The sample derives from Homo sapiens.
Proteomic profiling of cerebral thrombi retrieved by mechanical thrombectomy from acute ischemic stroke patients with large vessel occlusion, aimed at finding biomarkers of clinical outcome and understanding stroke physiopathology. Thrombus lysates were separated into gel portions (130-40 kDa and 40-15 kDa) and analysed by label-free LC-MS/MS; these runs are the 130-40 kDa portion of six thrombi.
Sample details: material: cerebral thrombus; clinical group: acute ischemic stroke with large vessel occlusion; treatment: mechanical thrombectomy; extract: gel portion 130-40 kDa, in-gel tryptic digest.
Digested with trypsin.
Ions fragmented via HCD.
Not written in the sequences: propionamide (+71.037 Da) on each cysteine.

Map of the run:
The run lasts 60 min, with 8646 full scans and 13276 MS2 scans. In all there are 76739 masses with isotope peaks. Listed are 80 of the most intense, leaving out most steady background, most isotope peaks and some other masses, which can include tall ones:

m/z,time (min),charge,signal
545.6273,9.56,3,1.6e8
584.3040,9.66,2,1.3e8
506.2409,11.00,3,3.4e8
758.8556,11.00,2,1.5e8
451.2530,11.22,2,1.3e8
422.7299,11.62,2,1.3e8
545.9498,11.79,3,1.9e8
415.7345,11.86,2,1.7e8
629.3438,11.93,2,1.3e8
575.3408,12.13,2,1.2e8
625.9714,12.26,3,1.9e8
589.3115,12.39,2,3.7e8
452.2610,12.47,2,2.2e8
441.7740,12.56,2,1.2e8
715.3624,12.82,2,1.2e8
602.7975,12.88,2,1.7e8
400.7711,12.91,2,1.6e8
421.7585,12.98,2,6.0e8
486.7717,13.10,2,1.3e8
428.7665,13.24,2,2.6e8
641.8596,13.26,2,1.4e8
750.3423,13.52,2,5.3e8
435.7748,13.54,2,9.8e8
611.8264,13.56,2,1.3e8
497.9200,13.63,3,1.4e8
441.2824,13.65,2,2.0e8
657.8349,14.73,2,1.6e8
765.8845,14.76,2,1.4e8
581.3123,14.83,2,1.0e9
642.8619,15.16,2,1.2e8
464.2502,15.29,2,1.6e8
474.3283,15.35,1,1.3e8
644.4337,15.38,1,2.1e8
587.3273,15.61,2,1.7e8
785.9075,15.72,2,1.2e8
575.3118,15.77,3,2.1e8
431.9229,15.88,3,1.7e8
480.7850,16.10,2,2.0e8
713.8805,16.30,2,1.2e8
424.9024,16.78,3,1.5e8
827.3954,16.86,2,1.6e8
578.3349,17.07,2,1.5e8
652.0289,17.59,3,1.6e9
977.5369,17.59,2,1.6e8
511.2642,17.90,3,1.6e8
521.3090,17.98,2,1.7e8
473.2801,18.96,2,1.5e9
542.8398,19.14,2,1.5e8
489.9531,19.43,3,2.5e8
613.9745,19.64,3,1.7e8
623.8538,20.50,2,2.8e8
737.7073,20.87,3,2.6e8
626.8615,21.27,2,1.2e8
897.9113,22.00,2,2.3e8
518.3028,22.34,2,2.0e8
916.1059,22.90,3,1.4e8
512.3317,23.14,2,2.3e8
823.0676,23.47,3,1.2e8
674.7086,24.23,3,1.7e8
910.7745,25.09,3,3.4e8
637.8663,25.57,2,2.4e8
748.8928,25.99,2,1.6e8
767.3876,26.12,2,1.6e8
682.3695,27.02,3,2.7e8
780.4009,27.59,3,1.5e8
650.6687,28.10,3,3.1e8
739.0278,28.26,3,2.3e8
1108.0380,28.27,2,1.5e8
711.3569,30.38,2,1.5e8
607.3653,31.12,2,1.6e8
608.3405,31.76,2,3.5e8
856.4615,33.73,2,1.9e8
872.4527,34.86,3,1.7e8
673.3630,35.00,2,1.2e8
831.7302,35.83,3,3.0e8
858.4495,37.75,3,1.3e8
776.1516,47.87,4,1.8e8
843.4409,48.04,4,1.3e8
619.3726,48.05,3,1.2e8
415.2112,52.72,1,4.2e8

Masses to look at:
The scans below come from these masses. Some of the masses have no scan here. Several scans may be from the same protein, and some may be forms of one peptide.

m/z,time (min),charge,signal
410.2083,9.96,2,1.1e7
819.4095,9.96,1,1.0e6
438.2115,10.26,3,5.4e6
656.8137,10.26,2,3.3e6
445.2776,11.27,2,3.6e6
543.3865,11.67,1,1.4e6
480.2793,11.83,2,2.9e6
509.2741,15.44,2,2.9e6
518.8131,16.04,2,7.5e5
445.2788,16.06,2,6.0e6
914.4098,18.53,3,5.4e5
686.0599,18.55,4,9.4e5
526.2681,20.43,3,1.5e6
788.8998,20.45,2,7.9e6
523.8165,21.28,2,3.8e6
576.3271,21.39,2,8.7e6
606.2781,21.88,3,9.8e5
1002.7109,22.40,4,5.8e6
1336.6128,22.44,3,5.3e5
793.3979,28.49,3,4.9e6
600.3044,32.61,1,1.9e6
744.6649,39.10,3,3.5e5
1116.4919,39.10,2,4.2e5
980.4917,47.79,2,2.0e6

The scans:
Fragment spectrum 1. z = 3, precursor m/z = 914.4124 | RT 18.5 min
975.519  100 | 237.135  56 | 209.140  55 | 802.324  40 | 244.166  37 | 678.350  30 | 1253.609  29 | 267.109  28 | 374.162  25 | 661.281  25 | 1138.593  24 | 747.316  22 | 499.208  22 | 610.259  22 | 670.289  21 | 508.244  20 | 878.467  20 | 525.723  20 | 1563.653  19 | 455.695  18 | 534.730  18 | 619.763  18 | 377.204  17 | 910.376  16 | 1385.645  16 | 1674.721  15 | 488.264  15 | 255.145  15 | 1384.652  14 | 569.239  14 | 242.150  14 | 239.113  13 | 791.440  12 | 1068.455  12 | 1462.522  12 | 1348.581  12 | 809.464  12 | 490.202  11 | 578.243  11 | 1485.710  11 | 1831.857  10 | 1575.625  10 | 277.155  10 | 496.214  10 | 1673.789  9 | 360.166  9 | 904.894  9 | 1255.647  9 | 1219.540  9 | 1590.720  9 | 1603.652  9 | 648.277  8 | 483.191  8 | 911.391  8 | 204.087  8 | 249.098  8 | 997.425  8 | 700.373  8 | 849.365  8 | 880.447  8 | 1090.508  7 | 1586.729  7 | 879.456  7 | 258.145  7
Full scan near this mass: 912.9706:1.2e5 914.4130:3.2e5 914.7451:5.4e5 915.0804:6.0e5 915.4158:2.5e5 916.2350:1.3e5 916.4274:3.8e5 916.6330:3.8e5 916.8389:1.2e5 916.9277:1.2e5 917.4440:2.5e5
Peaks accounted for: y3 +TEK 377.20, y4 +M 508.24, y6 +GL 678.35, y7 +L 791.44, y8 +S 878.47, y9 +P 975.52, y9++ 488.26, y10 +Y 1138.59, y11 +D 1253.61, y12 +M 1384.65, y13 +T 1485.71, y14 +T 1586.73, y15 +S 1673.79, y17 +SA 1831.86, b2 +HV 237.14, b5 +GSD 496.21, b6 +N 610.26, b7 +H 747.32, b7++ 374.16, b8 +Y 910.38, b8++ 455.70, b9 +S 997.43, b9++ 499.21, b10 +A 1068.46, b10++ 534.73, b11++ +S 578.24, b15 1603.65, b15++ 802.32, y2-H2O 258.15, b9-H2O++ 490.20, b10-H2O++ 525.72, b11-H2O++ 569.24, b12-H2O++ 619.76, b13-H2O++ 670.29, a2 209.14, y12 isotope 1385.65
What it could be:
1) HVGSDNHYSASTTMDYPSLGLMTEK (prob. 99%)

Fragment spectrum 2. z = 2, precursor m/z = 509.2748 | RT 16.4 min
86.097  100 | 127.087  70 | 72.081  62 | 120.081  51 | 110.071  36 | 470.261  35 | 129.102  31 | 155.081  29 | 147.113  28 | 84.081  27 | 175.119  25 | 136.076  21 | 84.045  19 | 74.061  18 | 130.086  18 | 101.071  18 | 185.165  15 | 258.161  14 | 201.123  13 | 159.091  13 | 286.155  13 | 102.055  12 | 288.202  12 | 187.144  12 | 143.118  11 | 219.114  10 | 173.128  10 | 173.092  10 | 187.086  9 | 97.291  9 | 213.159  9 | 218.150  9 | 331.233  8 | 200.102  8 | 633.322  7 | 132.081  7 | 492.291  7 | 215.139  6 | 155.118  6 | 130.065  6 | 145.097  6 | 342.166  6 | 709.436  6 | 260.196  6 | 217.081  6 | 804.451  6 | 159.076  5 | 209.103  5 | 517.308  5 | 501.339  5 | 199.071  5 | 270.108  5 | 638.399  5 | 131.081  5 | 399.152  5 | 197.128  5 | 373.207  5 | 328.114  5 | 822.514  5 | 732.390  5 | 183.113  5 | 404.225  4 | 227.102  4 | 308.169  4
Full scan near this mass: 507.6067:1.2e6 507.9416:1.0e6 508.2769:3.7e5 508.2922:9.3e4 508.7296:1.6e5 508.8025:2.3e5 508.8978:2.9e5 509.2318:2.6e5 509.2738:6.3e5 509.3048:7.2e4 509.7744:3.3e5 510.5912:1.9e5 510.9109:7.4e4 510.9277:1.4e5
Peaks accounted for: y1 +K 147.11, y3 +PE 373.21, y4 +P 470.26, y5 +Y 633.32, y6 +V 732.39, b2 +VW 286.16, y1-H2O 129.10, y1-NH3 130.09, a2 258.16, immonium V 72.08, immonium E-H2O 84.05, immonium K-NH3 84.08, immonium E 102.06, immonium Y 136.08, immonium W 159.09
What it could be:
1) VWVYPPEK (prob. 90%)

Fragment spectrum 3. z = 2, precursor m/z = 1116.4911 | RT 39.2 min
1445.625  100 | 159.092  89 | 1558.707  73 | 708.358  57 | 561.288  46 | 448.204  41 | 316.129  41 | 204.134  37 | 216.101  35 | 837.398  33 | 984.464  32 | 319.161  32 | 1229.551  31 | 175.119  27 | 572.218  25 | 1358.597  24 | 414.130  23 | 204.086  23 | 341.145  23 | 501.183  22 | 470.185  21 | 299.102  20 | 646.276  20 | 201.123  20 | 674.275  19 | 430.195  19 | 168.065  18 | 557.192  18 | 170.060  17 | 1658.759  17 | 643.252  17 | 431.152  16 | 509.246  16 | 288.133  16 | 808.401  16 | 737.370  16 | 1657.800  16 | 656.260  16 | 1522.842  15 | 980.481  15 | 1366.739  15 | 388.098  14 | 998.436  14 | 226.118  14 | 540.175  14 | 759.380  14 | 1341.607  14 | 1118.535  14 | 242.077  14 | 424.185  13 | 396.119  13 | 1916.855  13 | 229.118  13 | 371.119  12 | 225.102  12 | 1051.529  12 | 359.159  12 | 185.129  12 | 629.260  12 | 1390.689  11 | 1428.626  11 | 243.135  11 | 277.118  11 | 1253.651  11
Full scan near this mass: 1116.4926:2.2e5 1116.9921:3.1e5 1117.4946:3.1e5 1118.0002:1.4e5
Peaks accounted for: y2 +GK 204.13, y3 +D 319.16, y4 +E 448.20, y5 +L 561.29, y6 +F 708.36, y7 +E 837.40, y8 +F 984.46, y10 +NM 1229.55, y11 +E 1358.60, y12 +S 1445.63, y13 +I 1558.71, y17 1916.86, b2 +WE 316.13, b3 +D 431.15, b6 +GSV 674.28, y4-H2O 430.20, a2 288.13, internal-IS 201.12, internal-LE 243.14, internal-FE 277.12, internal-DGSV 359.16, internal-FEF 424.19, immonium W 159.09
What it could be:
1) WEDGSVISENMFEFLEDGK (prob. 99%)

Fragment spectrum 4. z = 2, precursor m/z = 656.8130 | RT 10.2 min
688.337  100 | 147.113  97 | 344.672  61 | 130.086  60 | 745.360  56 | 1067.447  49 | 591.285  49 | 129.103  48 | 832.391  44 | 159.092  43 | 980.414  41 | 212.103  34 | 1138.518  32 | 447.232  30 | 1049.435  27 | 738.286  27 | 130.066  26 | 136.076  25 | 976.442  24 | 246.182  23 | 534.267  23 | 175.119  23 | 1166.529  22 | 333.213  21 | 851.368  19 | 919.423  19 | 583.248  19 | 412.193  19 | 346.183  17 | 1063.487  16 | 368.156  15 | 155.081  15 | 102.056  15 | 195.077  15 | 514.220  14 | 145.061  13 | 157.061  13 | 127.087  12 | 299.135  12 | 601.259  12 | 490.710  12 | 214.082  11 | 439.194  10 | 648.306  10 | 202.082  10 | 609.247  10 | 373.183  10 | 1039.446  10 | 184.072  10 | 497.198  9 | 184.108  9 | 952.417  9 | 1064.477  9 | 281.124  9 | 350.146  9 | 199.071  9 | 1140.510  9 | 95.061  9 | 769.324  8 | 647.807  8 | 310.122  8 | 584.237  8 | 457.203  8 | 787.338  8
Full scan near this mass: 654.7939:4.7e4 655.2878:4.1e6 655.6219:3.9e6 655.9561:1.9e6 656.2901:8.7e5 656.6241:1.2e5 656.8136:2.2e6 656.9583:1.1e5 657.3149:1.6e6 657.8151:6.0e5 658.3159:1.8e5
Peaks accounted for: y1 +K 147.11, y2 +V 246.18, y3 +S 333.21, b4 609.25, b5 +E 738.29, b6 +I 851.37, b7 +E 980.41, b7++ 490.71, b8 +S 1067.45, y1-H2O 129.10, y1-NH3 130.09, b8-H2O 1049.44, a2 310.12, a7 952.42, a8 1039.45, parent-H2O++ 647.81, parent-NH3++ 648.31, immonium E 102.06, immonium Y 136.08
What it could be:
1) YCRDEIESVK (prob. 99%)
Another precursor seems to contribute: NPSSAGSWNSGSSGPGSTGNR/3 at m/z 655.29, with y1 175.12, b2 212.10, b3 299.14, y3 346.18, y4 447.23, b5 457.20, y5 534.27, y6 591.29, b7 601.26, y7 688.34, y8 745.36, b8 787.34, y9 832.39, y10 919.42, y11 976.44

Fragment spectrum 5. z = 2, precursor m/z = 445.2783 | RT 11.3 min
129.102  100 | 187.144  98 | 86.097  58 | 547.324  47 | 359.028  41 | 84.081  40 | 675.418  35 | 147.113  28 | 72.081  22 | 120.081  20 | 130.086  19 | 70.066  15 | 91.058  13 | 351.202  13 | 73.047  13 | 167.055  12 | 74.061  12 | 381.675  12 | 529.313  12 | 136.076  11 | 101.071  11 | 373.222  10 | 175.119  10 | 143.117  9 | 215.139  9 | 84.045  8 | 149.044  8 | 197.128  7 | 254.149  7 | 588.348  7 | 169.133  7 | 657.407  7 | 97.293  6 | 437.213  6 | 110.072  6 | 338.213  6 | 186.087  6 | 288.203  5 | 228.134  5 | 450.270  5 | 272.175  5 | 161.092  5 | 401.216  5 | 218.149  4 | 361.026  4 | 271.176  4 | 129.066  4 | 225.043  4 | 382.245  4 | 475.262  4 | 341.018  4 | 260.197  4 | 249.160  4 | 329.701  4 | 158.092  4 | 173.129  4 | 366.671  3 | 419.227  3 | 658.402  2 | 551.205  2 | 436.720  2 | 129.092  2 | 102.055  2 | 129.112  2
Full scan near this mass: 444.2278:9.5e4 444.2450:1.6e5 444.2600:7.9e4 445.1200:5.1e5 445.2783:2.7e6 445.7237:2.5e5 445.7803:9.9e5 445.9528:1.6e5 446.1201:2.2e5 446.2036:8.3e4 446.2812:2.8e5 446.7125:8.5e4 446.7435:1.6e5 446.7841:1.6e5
Peaks accounted for: y1 +K 147.11, y3 +GF 351.20, y4 +V 450.27, y5 +P 547.32, y6 +K 675.42, y6++ 338.21, b2 +TI 215.14, y1-H2O 129.10, y1-NH3 130.09, y6-NH3++ 329.70, b2-H2O 197.13, a1 74.06, a2 187.14, internal-PVG 254.15, internal-KPVG 382.25, internal-PVGF 401.22, immonium P 70.07, immonium V 72.08, immonium K-NH3 84.08, immonium L/I 86.10, immonium F 120.08
What it could be:
1) TIKPVGFK (prob. 99%)

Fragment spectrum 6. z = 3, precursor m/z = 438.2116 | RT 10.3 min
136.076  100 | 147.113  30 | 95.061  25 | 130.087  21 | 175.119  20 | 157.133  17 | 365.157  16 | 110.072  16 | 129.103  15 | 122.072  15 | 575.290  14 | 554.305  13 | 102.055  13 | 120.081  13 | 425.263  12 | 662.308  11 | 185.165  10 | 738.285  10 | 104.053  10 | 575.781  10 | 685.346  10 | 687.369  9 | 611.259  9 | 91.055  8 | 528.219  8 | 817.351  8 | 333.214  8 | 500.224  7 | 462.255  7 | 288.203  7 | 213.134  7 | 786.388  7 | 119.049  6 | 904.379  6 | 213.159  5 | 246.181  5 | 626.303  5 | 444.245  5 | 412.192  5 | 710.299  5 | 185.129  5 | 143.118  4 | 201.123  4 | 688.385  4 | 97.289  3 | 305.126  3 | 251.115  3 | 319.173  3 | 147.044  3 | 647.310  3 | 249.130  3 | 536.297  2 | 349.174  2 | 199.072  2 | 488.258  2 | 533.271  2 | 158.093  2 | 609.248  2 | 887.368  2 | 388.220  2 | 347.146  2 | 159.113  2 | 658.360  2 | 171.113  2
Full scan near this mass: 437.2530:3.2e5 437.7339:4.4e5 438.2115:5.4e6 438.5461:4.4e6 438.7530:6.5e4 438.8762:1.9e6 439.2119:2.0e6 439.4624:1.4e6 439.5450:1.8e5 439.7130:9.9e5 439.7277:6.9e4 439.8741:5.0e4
Same neutral mass as scan 4, in a different charge state and at about the same time. Shared peaks include scan 4's b4, b5, y1, y2 and y3.
Peaks accounted for: y1 +K 147.11, y2 +V 246.18, y3 +S 333.21, y4 +E 462.26, y8++ 488.26, b4 609.25, b4++ 305.13, b5 +E 738.29, y1-H2O 129.10, y1-NH3 130.09, y4-H2O 444.25, immonium E 102.06, immonium Y 136.08
What it could be:
1) YCRDEIESVK (prob. 99%)

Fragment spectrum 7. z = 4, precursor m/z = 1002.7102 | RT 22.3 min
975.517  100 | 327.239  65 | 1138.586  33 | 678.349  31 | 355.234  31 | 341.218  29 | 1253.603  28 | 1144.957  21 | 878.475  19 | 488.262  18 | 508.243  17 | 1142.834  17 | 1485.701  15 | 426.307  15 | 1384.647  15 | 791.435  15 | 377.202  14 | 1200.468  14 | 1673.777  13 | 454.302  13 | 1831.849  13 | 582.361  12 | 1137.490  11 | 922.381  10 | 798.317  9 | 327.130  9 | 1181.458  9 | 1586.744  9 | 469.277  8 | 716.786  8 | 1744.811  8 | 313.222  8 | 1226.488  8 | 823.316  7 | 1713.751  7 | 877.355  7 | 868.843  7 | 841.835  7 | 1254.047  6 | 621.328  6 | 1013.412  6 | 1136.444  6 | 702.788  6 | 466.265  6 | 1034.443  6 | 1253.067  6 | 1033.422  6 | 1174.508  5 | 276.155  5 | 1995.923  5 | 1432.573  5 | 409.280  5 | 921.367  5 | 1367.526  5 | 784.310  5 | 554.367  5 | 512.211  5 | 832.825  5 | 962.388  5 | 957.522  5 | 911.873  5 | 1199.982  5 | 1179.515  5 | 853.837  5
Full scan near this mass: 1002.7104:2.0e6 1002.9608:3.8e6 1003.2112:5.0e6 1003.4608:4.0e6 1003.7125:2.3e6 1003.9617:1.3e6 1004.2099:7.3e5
Relative to scan 1, this peptide measures about 1266.60 Da heavier. The peaks in common include that scan's y9++, y10, y11, y12, y13, y14, y15 and y17.
Peaks accounted for: y2 +EK 276.16, y3 +T 377.20, y4 +M 508.24, y5 +L 621.33, y6 +G 678.35, y7 +L 791.44, y8 +S 878.48, y9 +P 975.52, y9++ 488.26, y10 +Y 1138.59, y11 +D 1253.60, y12 +M 1384.65, y13 +T 1485.70, y14 +T 1586.74, y15 +S 1673.78, y16 +A 1744.81, y17 +S 1831.85, y31++ 1713.75, y31+++ 1142.83, b4 355.23, b5 +V 454.30, b6 +Q 582.36, b19-H2O 1995.92, a4 327.24, a5 426.31, a6 554.37, internal-PND 327.13, internal-IVQ 341.22, internal-PNDGQ 512.21
What it could be:
1) LAGIVQPNDGQCHVGSDNHYSASTTMDYPSLGLMTEK (prob. 99%)

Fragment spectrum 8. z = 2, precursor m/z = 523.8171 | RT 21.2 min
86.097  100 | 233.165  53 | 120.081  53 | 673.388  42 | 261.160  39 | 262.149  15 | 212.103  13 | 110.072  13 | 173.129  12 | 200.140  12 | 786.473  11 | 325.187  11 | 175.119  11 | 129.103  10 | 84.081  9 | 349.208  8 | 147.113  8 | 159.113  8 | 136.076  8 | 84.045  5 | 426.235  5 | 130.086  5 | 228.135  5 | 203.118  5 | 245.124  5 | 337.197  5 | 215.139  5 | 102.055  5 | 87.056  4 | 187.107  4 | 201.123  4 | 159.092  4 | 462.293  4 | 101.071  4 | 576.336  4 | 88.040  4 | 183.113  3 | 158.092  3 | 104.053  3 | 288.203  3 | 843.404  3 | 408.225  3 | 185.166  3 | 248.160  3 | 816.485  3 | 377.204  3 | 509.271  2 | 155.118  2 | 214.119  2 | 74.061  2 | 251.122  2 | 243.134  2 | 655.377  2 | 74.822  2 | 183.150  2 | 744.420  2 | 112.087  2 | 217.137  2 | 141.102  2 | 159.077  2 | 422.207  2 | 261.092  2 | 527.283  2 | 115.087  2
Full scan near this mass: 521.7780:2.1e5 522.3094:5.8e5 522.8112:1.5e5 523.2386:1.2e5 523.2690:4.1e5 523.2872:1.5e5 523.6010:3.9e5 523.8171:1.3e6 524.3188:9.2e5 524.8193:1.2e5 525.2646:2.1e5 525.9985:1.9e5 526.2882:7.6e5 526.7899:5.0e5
Peaks accounted for: y1 +K 147.11, y2 +T 248.16, y3 +T 349.21, y4 +I 462.29, y5 +N 576.34, y6 +P 673.39, y6++ 337.20, y7 +I 786.47, b2 +LF 261.16, y1-H2O 129.10, y1-NH3 130.09, y6-H2O 655.38, a2 233.17, internal-NI-CO 200.14, internal-PN 212.10, internal-IT 215.14, internal-NI 228.14, internal-IPN 325.19, internal-PNIT 426.24, internal-PNITT 527.28, immonium T 74.06, immonium K-NH3 84.08, immonium L/I 86.10, immonium N 87.06, immonium F 120.08
What it could be:
1) LFIPNITTK (prob. 99%)

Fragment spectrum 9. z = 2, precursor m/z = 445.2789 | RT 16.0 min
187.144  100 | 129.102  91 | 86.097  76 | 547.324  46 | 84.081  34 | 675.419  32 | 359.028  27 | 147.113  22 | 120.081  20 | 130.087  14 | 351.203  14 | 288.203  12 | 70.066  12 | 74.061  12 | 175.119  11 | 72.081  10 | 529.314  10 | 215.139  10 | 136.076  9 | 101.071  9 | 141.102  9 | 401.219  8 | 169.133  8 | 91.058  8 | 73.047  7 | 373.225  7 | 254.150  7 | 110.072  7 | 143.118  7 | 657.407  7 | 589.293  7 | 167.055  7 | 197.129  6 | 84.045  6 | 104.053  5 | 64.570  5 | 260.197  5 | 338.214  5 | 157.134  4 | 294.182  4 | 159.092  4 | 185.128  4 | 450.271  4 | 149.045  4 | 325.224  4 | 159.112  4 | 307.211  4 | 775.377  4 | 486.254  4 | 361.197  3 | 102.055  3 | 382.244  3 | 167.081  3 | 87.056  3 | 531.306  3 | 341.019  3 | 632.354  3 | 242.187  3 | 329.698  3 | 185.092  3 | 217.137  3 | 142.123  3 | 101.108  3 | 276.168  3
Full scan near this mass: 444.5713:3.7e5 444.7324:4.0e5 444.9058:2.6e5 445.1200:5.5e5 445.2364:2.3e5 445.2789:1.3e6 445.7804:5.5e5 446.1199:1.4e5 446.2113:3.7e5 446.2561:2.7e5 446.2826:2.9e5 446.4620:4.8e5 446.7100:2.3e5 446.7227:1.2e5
The same precursor as scan 5, but 5 min later. Recurring here: that scan's b2, y1, y3, y4, y5, y6 and y6++.
Peaks accounted for: y1 +K 147.11, y2 +F 294.18, y3 +G 351.20, y4 +V 450.27, y5 +P 547.32, y6 +K 675.42, y6++ 338.21, b2 +TI 215.14, y1-H2O 129.10, y1-NH3 130.09, y2-H2O 276.17, y6-NH3++ 329.70, b2-H2O 197.13, b3-H2O 325.22, a1 74.06, a2 187.14, internal-IK 242.19, internal-PVG 254.15, internal-KPVG 382.24, internal-PVGF 401.22, immonium P 70.07, immonium V 72.08, immonium K-NH3 84.08, immonium L/I 86.10, immonium K 101.11, immonium F 120.08
What it could be:
1) TIKPVGFK (prob. 99%)

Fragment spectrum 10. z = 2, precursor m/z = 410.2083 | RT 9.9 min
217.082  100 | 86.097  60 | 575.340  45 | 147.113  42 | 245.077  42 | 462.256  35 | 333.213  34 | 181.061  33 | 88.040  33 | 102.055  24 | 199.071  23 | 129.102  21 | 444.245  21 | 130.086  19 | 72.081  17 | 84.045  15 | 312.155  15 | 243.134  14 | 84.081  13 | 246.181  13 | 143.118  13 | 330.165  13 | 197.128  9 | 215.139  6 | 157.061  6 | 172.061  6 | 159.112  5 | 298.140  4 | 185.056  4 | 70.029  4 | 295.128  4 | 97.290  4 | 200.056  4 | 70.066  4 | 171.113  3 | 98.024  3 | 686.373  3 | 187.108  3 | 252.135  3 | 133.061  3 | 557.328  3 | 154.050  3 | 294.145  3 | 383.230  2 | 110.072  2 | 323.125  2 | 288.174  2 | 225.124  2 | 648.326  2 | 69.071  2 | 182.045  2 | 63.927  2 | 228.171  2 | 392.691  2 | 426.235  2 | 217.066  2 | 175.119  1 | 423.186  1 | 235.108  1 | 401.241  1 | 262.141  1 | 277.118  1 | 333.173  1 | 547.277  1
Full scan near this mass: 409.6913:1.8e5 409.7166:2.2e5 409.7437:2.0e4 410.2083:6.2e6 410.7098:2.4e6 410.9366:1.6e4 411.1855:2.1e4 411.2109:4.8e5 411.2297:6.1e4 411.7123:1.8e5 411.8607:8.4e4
Against scan 4, this peptide measures about 493.21 Da lighter. Shared peaks include scan 4's y1, y2 and y3. Moved by the same mass: that scan's b5 to 245.08 (b2 here).
Peaks accounted for: y1 +K 147.11, y2 +V 246.18, y3 +S 333.21, y4 +E 462.26, y5 +I 575.34, y5++ 288.17, b2 +DE 245.08, y1-H2O 129.10, y1-NH3 130.09, y2-H2O 228.17, y4-H2O 444.25, y5-H2O 557.33, y6-H2O 686.37, a1 88.04, a2 217.08, a3 330.17, internal-SV-CO 159.11, internal-SV 187.11, internal-EI-CO 215.14, internal-EI-H2O 225.12, internal-EI 243.13, immonium V 72.08, immonium E-H2O 84.05, immonium K-NH3 84.08, immonium L/I 86.10, immonium E 102.06
What it could be:
1) DEIESVK (prob. 99%)

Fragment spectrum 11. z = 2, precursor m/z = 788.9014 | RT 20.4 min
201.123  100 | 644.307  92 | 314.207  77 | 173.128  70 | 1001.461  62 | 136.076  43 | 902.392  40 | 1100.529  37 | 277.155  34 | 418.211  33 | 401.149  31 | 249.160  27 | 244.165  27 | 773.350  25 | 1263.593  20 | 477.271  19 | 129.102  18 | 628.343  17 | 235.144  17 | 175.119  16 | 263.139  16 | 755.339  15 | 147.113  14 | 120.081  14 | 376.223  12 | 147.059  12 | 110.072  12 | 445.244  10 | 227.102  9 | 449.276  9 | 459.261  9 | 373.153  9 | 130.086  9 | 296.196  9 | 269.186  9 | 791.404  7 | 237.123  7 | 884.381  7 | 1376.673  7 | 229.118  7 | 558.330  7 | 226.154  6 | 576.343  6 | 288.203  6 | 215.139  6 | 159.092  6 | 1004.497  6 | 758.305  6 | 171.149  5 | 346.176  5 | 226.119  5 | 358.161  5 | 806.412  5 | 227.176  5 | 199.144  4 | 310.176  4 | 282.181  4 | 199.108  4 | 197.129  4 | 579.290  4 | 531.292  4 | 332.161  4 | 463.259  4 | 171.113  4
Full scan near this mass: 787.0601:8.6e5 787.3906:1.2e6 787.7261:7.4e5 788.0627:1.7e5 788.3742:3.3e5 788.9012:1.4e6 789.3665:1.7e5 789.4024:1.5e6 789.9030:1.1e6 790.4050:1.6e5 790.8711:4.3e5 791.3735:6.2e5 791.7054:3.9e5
Peaks accounted for: y1 +K 147.11, y2 +P 244.17, y3 +C 418.21, y5 +PE 644.31, y6 +E 773.35, y7 +E 902.39, y8 +V 1001.46, y9 +V 1100.53, y10 +Y 1263.59, y11 +L 1376.67, b2 +SI 201.12, b3 +L 314.21, b4 +Y 477.27, b5 +V 576.34, y1-H2O 129.10, y1-NH3 130.09, y2-H2O 226.15, y6-H2O 755.34, y7-H2O 884.38, b3-H2O 296.20, b4-H2O 459.26, b5-H2O 558.33, a2 173.13, a4 449.28, internal-VV-CO 171.15, internal-EP-CO 199.11, internal-VV 199.14, internal-EP 227.10, internal-IL 227.18, internal-VE 229.12, internal-YV-CO 235.14, internal-LY-CO 249.16, internal-YV 263.14, internal-LY 277.16, internal-VEE 358.16, internal-LYV 376.22, internal-PEC 401.15, immonium Y 136.08
What it could be:
1) SILYVVEEPECPK (prob. 99%)

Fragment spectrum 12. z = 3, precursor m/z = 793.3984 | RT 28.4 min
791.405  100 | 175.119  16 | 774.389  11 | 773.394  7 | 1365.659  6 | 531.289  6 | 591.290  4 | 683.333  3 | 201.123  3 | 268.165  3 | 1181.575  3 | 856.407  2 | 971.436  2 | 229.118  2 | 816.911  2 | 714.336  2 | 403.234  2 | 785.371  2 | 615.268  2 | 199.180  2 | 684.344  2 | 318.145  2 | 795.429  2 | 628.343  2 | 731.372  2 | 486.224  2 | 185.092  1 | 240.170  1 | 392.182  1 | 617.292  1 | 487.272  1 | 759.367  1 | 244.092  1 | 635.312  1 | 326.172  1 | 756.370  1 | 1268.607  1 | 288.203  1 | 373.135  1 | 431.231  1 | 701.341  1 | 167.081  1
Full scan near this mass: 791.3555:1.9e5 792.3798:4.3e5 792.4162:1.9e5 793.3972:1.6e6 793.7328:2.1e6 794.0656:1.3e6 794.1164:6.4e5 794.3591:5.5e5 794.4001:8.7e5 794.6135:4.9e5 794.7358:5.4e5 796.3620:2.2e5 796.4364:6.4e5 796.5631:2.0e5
Peaks accounted for: y1 +R 175.12, y3 +CH 486.22, y4 +E 615.27, y5 +V 714.34, y6 +A 785.37, y7 +A 856.41, y8 +D 971.44, y10 +PL 1181.58, y10++ 591.29, y11 +S 1268.61, y12 +P 1365.66, y12++ 683.33, y15++ +PGI 816.91, a2 199.18, internal-PGI 268.17, internal-PLD 326.17, internal-QDE 373.14
What it could be:
1) LLQDEFPGIPSPLDAAVECHR (prob. 99%)

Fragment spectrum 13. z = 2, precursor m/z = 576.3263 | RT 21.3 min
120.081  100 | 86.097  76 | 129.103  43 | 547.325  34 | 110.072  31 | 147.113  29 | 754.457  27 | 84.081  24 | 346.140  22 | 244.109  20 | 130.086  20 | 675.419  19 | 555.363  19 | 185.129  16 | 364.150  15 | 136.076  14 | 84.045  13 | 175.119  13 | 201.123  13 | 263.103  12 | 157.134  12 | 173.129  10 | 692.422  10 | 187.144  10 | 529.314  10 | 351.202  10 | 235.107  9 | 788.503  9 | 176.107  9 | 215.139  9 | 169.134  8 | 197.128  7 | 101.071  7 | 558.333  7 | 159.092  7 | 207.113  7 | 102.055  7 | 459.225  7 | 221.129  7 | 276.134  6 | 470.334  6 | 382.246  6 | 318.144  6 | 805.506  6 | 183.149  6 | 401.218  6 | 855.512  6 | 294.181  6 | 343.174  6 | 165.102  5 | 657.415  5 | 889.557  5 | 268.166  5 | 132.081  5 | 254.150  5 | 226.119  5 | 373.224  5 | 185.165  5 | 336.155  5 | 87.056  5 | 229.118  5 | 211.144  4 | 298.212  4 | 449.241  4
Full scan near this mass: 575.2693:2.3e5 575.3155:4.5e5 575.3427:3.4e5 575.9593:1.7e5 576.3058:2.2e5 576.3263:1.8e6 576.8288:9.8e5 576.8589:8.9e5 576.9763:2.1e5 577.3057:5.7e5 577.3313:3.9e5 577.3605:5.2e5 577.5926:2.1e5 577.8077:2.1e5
Compared with scan 9, the neutral mass is about 262.09 Da heavier. Recurring here: that scan's y1, y2, y3, y5 and y6.
Peaks accounted for: y1 +K 147.11, y2 +F 294.18, y3 +G 351.20, y5 +PV 547.33, y6 +K 675.42, y7 +I 788.50, y8 +T 889.56, b2 +[Formyl]-SF 263.10, b3 +T 364.15, y1-H2O 129.10, y1-NH3 130.09, b3-H2O 346.14, b4-H2O 459.23, a2 235.11, a3 336.16, internal-PV-CO 169.13, internal-TI-CO 187.14, internal-PV 197.13, internal-TI 215.14, internal-PVG 254.15, internal-KPVG 382.25, internal-PVGF 401.22, immonium K-NH3 84.08, immonium L/I 86.10, immonium F 120.08
What it could be:
1) [Formyl]-SFTIKPVGFK (prob. 60%)
2) S[Formyl]FTIKPVGFK (prob. 30%)
Localization is not certain.

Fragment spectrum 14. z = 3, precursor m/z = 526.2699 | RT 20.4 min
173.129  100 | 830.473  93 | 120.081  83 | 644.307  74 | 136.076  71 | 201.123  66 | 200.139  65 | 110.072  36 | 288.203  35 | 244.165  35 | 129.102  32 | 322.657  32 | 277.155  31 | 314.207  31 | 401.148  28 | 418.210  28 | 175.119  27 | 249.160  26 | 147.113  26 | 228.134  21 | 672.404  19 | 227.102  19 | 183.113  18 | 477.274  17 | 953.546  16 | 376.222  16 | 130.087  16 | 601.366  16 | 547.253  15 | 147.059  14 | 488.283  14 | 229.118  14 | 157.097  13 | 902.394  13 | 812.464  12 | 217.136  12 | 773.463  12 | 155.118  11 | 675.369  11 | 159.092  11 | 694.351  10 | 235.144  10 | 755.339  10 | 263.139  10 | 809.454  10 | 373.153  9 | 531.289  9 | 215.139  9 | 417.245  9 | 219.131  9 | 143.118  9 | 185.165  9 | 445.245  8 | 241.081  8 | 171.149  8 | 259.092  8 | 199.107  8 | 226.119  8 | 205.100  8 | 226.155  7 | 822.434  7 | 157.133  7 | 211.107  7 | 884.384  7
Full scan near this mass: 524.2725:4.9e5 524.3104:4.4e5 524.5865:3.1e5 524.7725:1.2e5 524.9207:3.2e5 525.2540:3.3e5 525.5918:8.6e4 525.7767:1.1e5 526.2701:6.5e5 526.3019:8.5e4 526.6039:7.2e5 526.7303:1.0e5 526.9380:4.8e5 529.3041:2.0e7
Same neutral mass as scan 11, in a different charge state and at about the same time. The peaks in common include that scan's b2, b3, b4, y1, y2, y3, y5 and y7.
Peaks accounted for: y1 +K 147.11, y2 +P 244.17, y3 +C 418.21, y4 +E 547.25, y5 +P 644.31, y5++ 322.66, y7 +EE 902.39, b2 +SI 201.12, b3 +L 314.21, b4 +Y 477.27, y1-H2O 129.10, y1-NH3 130.09, y2-H2O 226.16, y6-H2O 755.34, y7-H2O 884.38, b2-H2O 183.11, a2 173.13, internal-LYV 376.22, internal-PEC 401.15, immonium Y 136.08
What it could be:
1) SILYVVEEPECPK (prob. 99%)

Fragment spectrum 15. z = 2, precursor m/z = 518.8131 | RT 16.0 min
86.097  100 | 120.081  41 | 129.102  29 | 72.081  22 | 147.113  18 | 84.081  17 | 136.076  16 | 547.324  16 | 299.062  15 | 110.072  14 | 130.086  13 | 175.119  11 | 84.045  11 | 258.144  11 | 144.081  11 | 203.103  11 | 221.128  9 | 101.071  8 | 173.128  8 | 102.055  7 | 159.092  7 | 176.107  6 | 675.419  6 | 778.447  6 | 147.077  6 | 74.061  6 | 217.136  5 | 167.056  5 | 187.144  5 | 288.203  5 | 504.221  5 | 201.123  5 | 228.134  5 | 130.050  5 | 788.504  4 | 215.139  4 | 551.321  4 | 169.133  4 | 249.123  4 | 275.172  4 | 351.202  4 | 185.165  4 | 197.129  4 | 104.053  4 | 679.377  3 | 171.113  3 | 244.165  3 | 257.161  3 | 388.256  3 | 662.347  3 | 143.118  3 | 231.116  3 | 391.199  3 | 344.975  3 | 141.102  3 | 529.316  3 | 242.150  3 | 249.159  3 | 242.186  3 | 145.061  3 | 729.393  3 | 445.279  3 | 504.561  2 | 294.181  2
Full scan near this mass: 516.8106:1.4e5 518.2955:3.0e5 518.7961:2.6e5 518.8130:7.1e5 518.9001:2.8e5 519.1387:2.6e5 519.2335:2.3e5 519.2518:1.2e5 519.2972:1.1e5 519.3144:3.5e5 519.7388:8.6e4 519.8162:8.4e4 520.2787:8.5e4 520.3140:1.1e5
Relative to scan 9, the neutral mass is about 147.07 Da heavier. The two peak together, so the shorter may have broken off the longer in the ion source. Shared peaks include scan 9's y1, y2, y3, y5 and y6.
Peaks accounted for: y1 +K 147.11, y2 +F 294.18, y3 +G 351.20, y5 +PV 547.32, y6 +K 675.42, y7 +I 788.50, y8++ +T 445.28, b2 +FT 249.12, y1-H2O 129.10, y1-NH3 130.09, b2-H2O 231.12, a2 221.13, internal-PV-CO 169.13, internal-TI-CO 187.14, internal-PV 197.13, internal-TI 215.14, internal-IK 242.19, immonium V 72.08, immonium T 74.06, immonium K-NH3 84.08, immonium L/I 86.10, immonium F 120.08
What it could be:
1) FTIKPVGFK (prob. 99%)

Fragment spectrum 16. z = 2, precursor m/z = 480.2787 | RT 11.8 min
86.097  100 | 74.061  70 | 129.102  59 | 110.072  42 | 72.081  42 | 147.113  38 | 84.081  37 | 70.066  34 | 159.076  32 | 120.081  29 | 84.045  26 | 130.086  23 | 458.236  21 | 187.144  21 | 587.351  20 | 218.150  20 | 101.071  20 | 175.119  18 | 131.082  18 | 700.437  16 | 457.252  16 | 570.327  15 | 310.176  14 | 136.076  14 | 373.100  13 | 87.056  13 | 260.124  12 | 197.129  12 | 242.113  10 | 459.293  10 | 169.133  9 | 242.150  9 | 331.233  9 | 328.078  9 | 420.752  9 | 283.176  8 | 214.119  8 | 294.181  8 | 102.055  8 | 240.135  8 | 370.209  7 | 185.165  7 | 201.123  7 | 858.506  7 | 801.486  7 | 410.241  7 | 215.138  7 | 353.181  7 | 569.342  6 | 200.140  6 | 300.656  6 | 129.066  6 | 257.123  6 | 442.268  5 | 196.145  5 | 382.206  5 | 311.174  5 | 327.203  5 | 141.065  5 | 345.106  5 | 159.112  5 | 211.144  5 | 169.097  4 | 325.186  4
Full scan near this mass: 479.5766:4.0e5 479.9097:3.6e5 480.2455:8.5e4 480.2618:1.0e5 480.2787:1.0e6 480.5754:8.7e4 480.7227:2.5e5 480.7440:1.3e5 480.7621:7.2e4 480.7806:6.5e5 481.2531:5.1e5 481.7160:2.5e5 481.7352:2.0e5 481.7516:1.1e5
Peaks accounted for: y1 +K 147.11, y2 +A 218.15, y3 +L 331.23, y4 +Q 459.29, y5 +Q 587.35, y5++ 294.18, y6 +L 700.44, y7 +T 801.49, y8 +G 858.51, b2 +TG 159.08, b3 +T 260.12, y1-H2O 129.10, y1-NH3 130.09, y2-H2O 200.14, y2-NH3 201.12, y4-NH3 442.27, y5-NH3 570.33, y8-H2O++ 420.75, b2-H2O 141.07, b3-H2O 242.11, a1 74.06, a2 131.08, internal-TL-CO 187.14, internal-TL-H2O 197.13, internal-TL 215.14, internal-LQ 242.15, internal-QQ 257.12, internal-LQQ 370.21, immonium Q-NH3 84.05, immonium K-NH3 84.08, immonium L/I 86.10, immonium Q 101.07
What it could be:
1) TGTLQQLAK (prob. 99%)

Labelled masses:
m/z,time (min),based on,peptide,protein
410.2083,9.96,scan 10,DEIESVK,ITGB3
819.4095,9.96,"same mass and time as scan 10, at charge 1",DEIESVK,ITGB3
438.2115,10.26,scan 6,YCRDEIESVK,ITGB3
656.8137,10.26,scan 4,YCRDEIESVK,ITGB3
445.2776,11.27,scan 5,TIKPVGFK,ITGB3
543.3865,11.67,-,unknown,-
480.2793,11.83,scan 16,TGTLQQLAK,CLEC1B
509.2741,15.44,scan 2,VWVYPPEK,HPX
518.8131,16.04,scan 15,FTIKPVGFK,ITGB3
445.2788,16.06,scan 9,TIKPVGFK,ITGB3
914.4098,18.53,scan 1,HVGSDNHYSASTTMDYPSLGLMTEK,ITGB3
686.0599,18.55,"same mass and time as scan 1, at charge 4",HVGSDNHYSASTTMDYPSLGLMTEK,ITGB3
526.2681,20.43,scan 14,SILYVVEEPECPK,ITGB3
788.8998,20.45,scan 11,SILYVVEEPECPK,ITGB3
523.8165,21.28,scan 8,LFIPNITTK,CEACAM8
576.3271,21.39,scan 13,[Formyl]-SFTIKPVGFK (site uncertain),ITGB3
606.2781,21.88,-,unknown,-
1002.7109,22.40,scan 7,LAGIVQPNDGQCHVGSDNHYSASTTMDYPSLGLMTEK,ITGB3
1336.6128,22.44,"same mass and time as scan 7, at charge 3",LAGIVQPNDGQCHVGSDNHYSASTTMDYPSLGLMTEK,ITGB3
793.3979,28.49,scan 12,LLQDEFPGIPSPLDAAVECHR,HPX
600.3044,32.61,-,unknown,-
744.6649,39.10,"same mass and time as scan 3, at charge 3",WEDGSVISENMFEFLEDGK,CLEC1B
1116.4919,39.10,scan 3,WEDGSVISENMFEFLEDGK,CLEC1B
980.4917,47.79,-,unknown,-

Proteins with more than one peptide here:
- Scans 1, 4, 5, 6, 7, 9, 10, 11, 13, 14 and 15: 8 peptides of Integrin beta-3 (ITGB3, P05106). These scans cover residues 288-324, 439-448, 660-669 and 703-715 of its 788 residues.
- Scans 2 and 12: 2 peptides of Hemopexin (HPX, P02790). These scans cover residues 116-123 and 131-151 of its 462 residues.
- Scans 3 and 16: 2 peptides of C-type lectin domain family 1 member B (CLEC1B, Q9P126). These scans cover residues 70-78 and 172-190 of its 229 residues.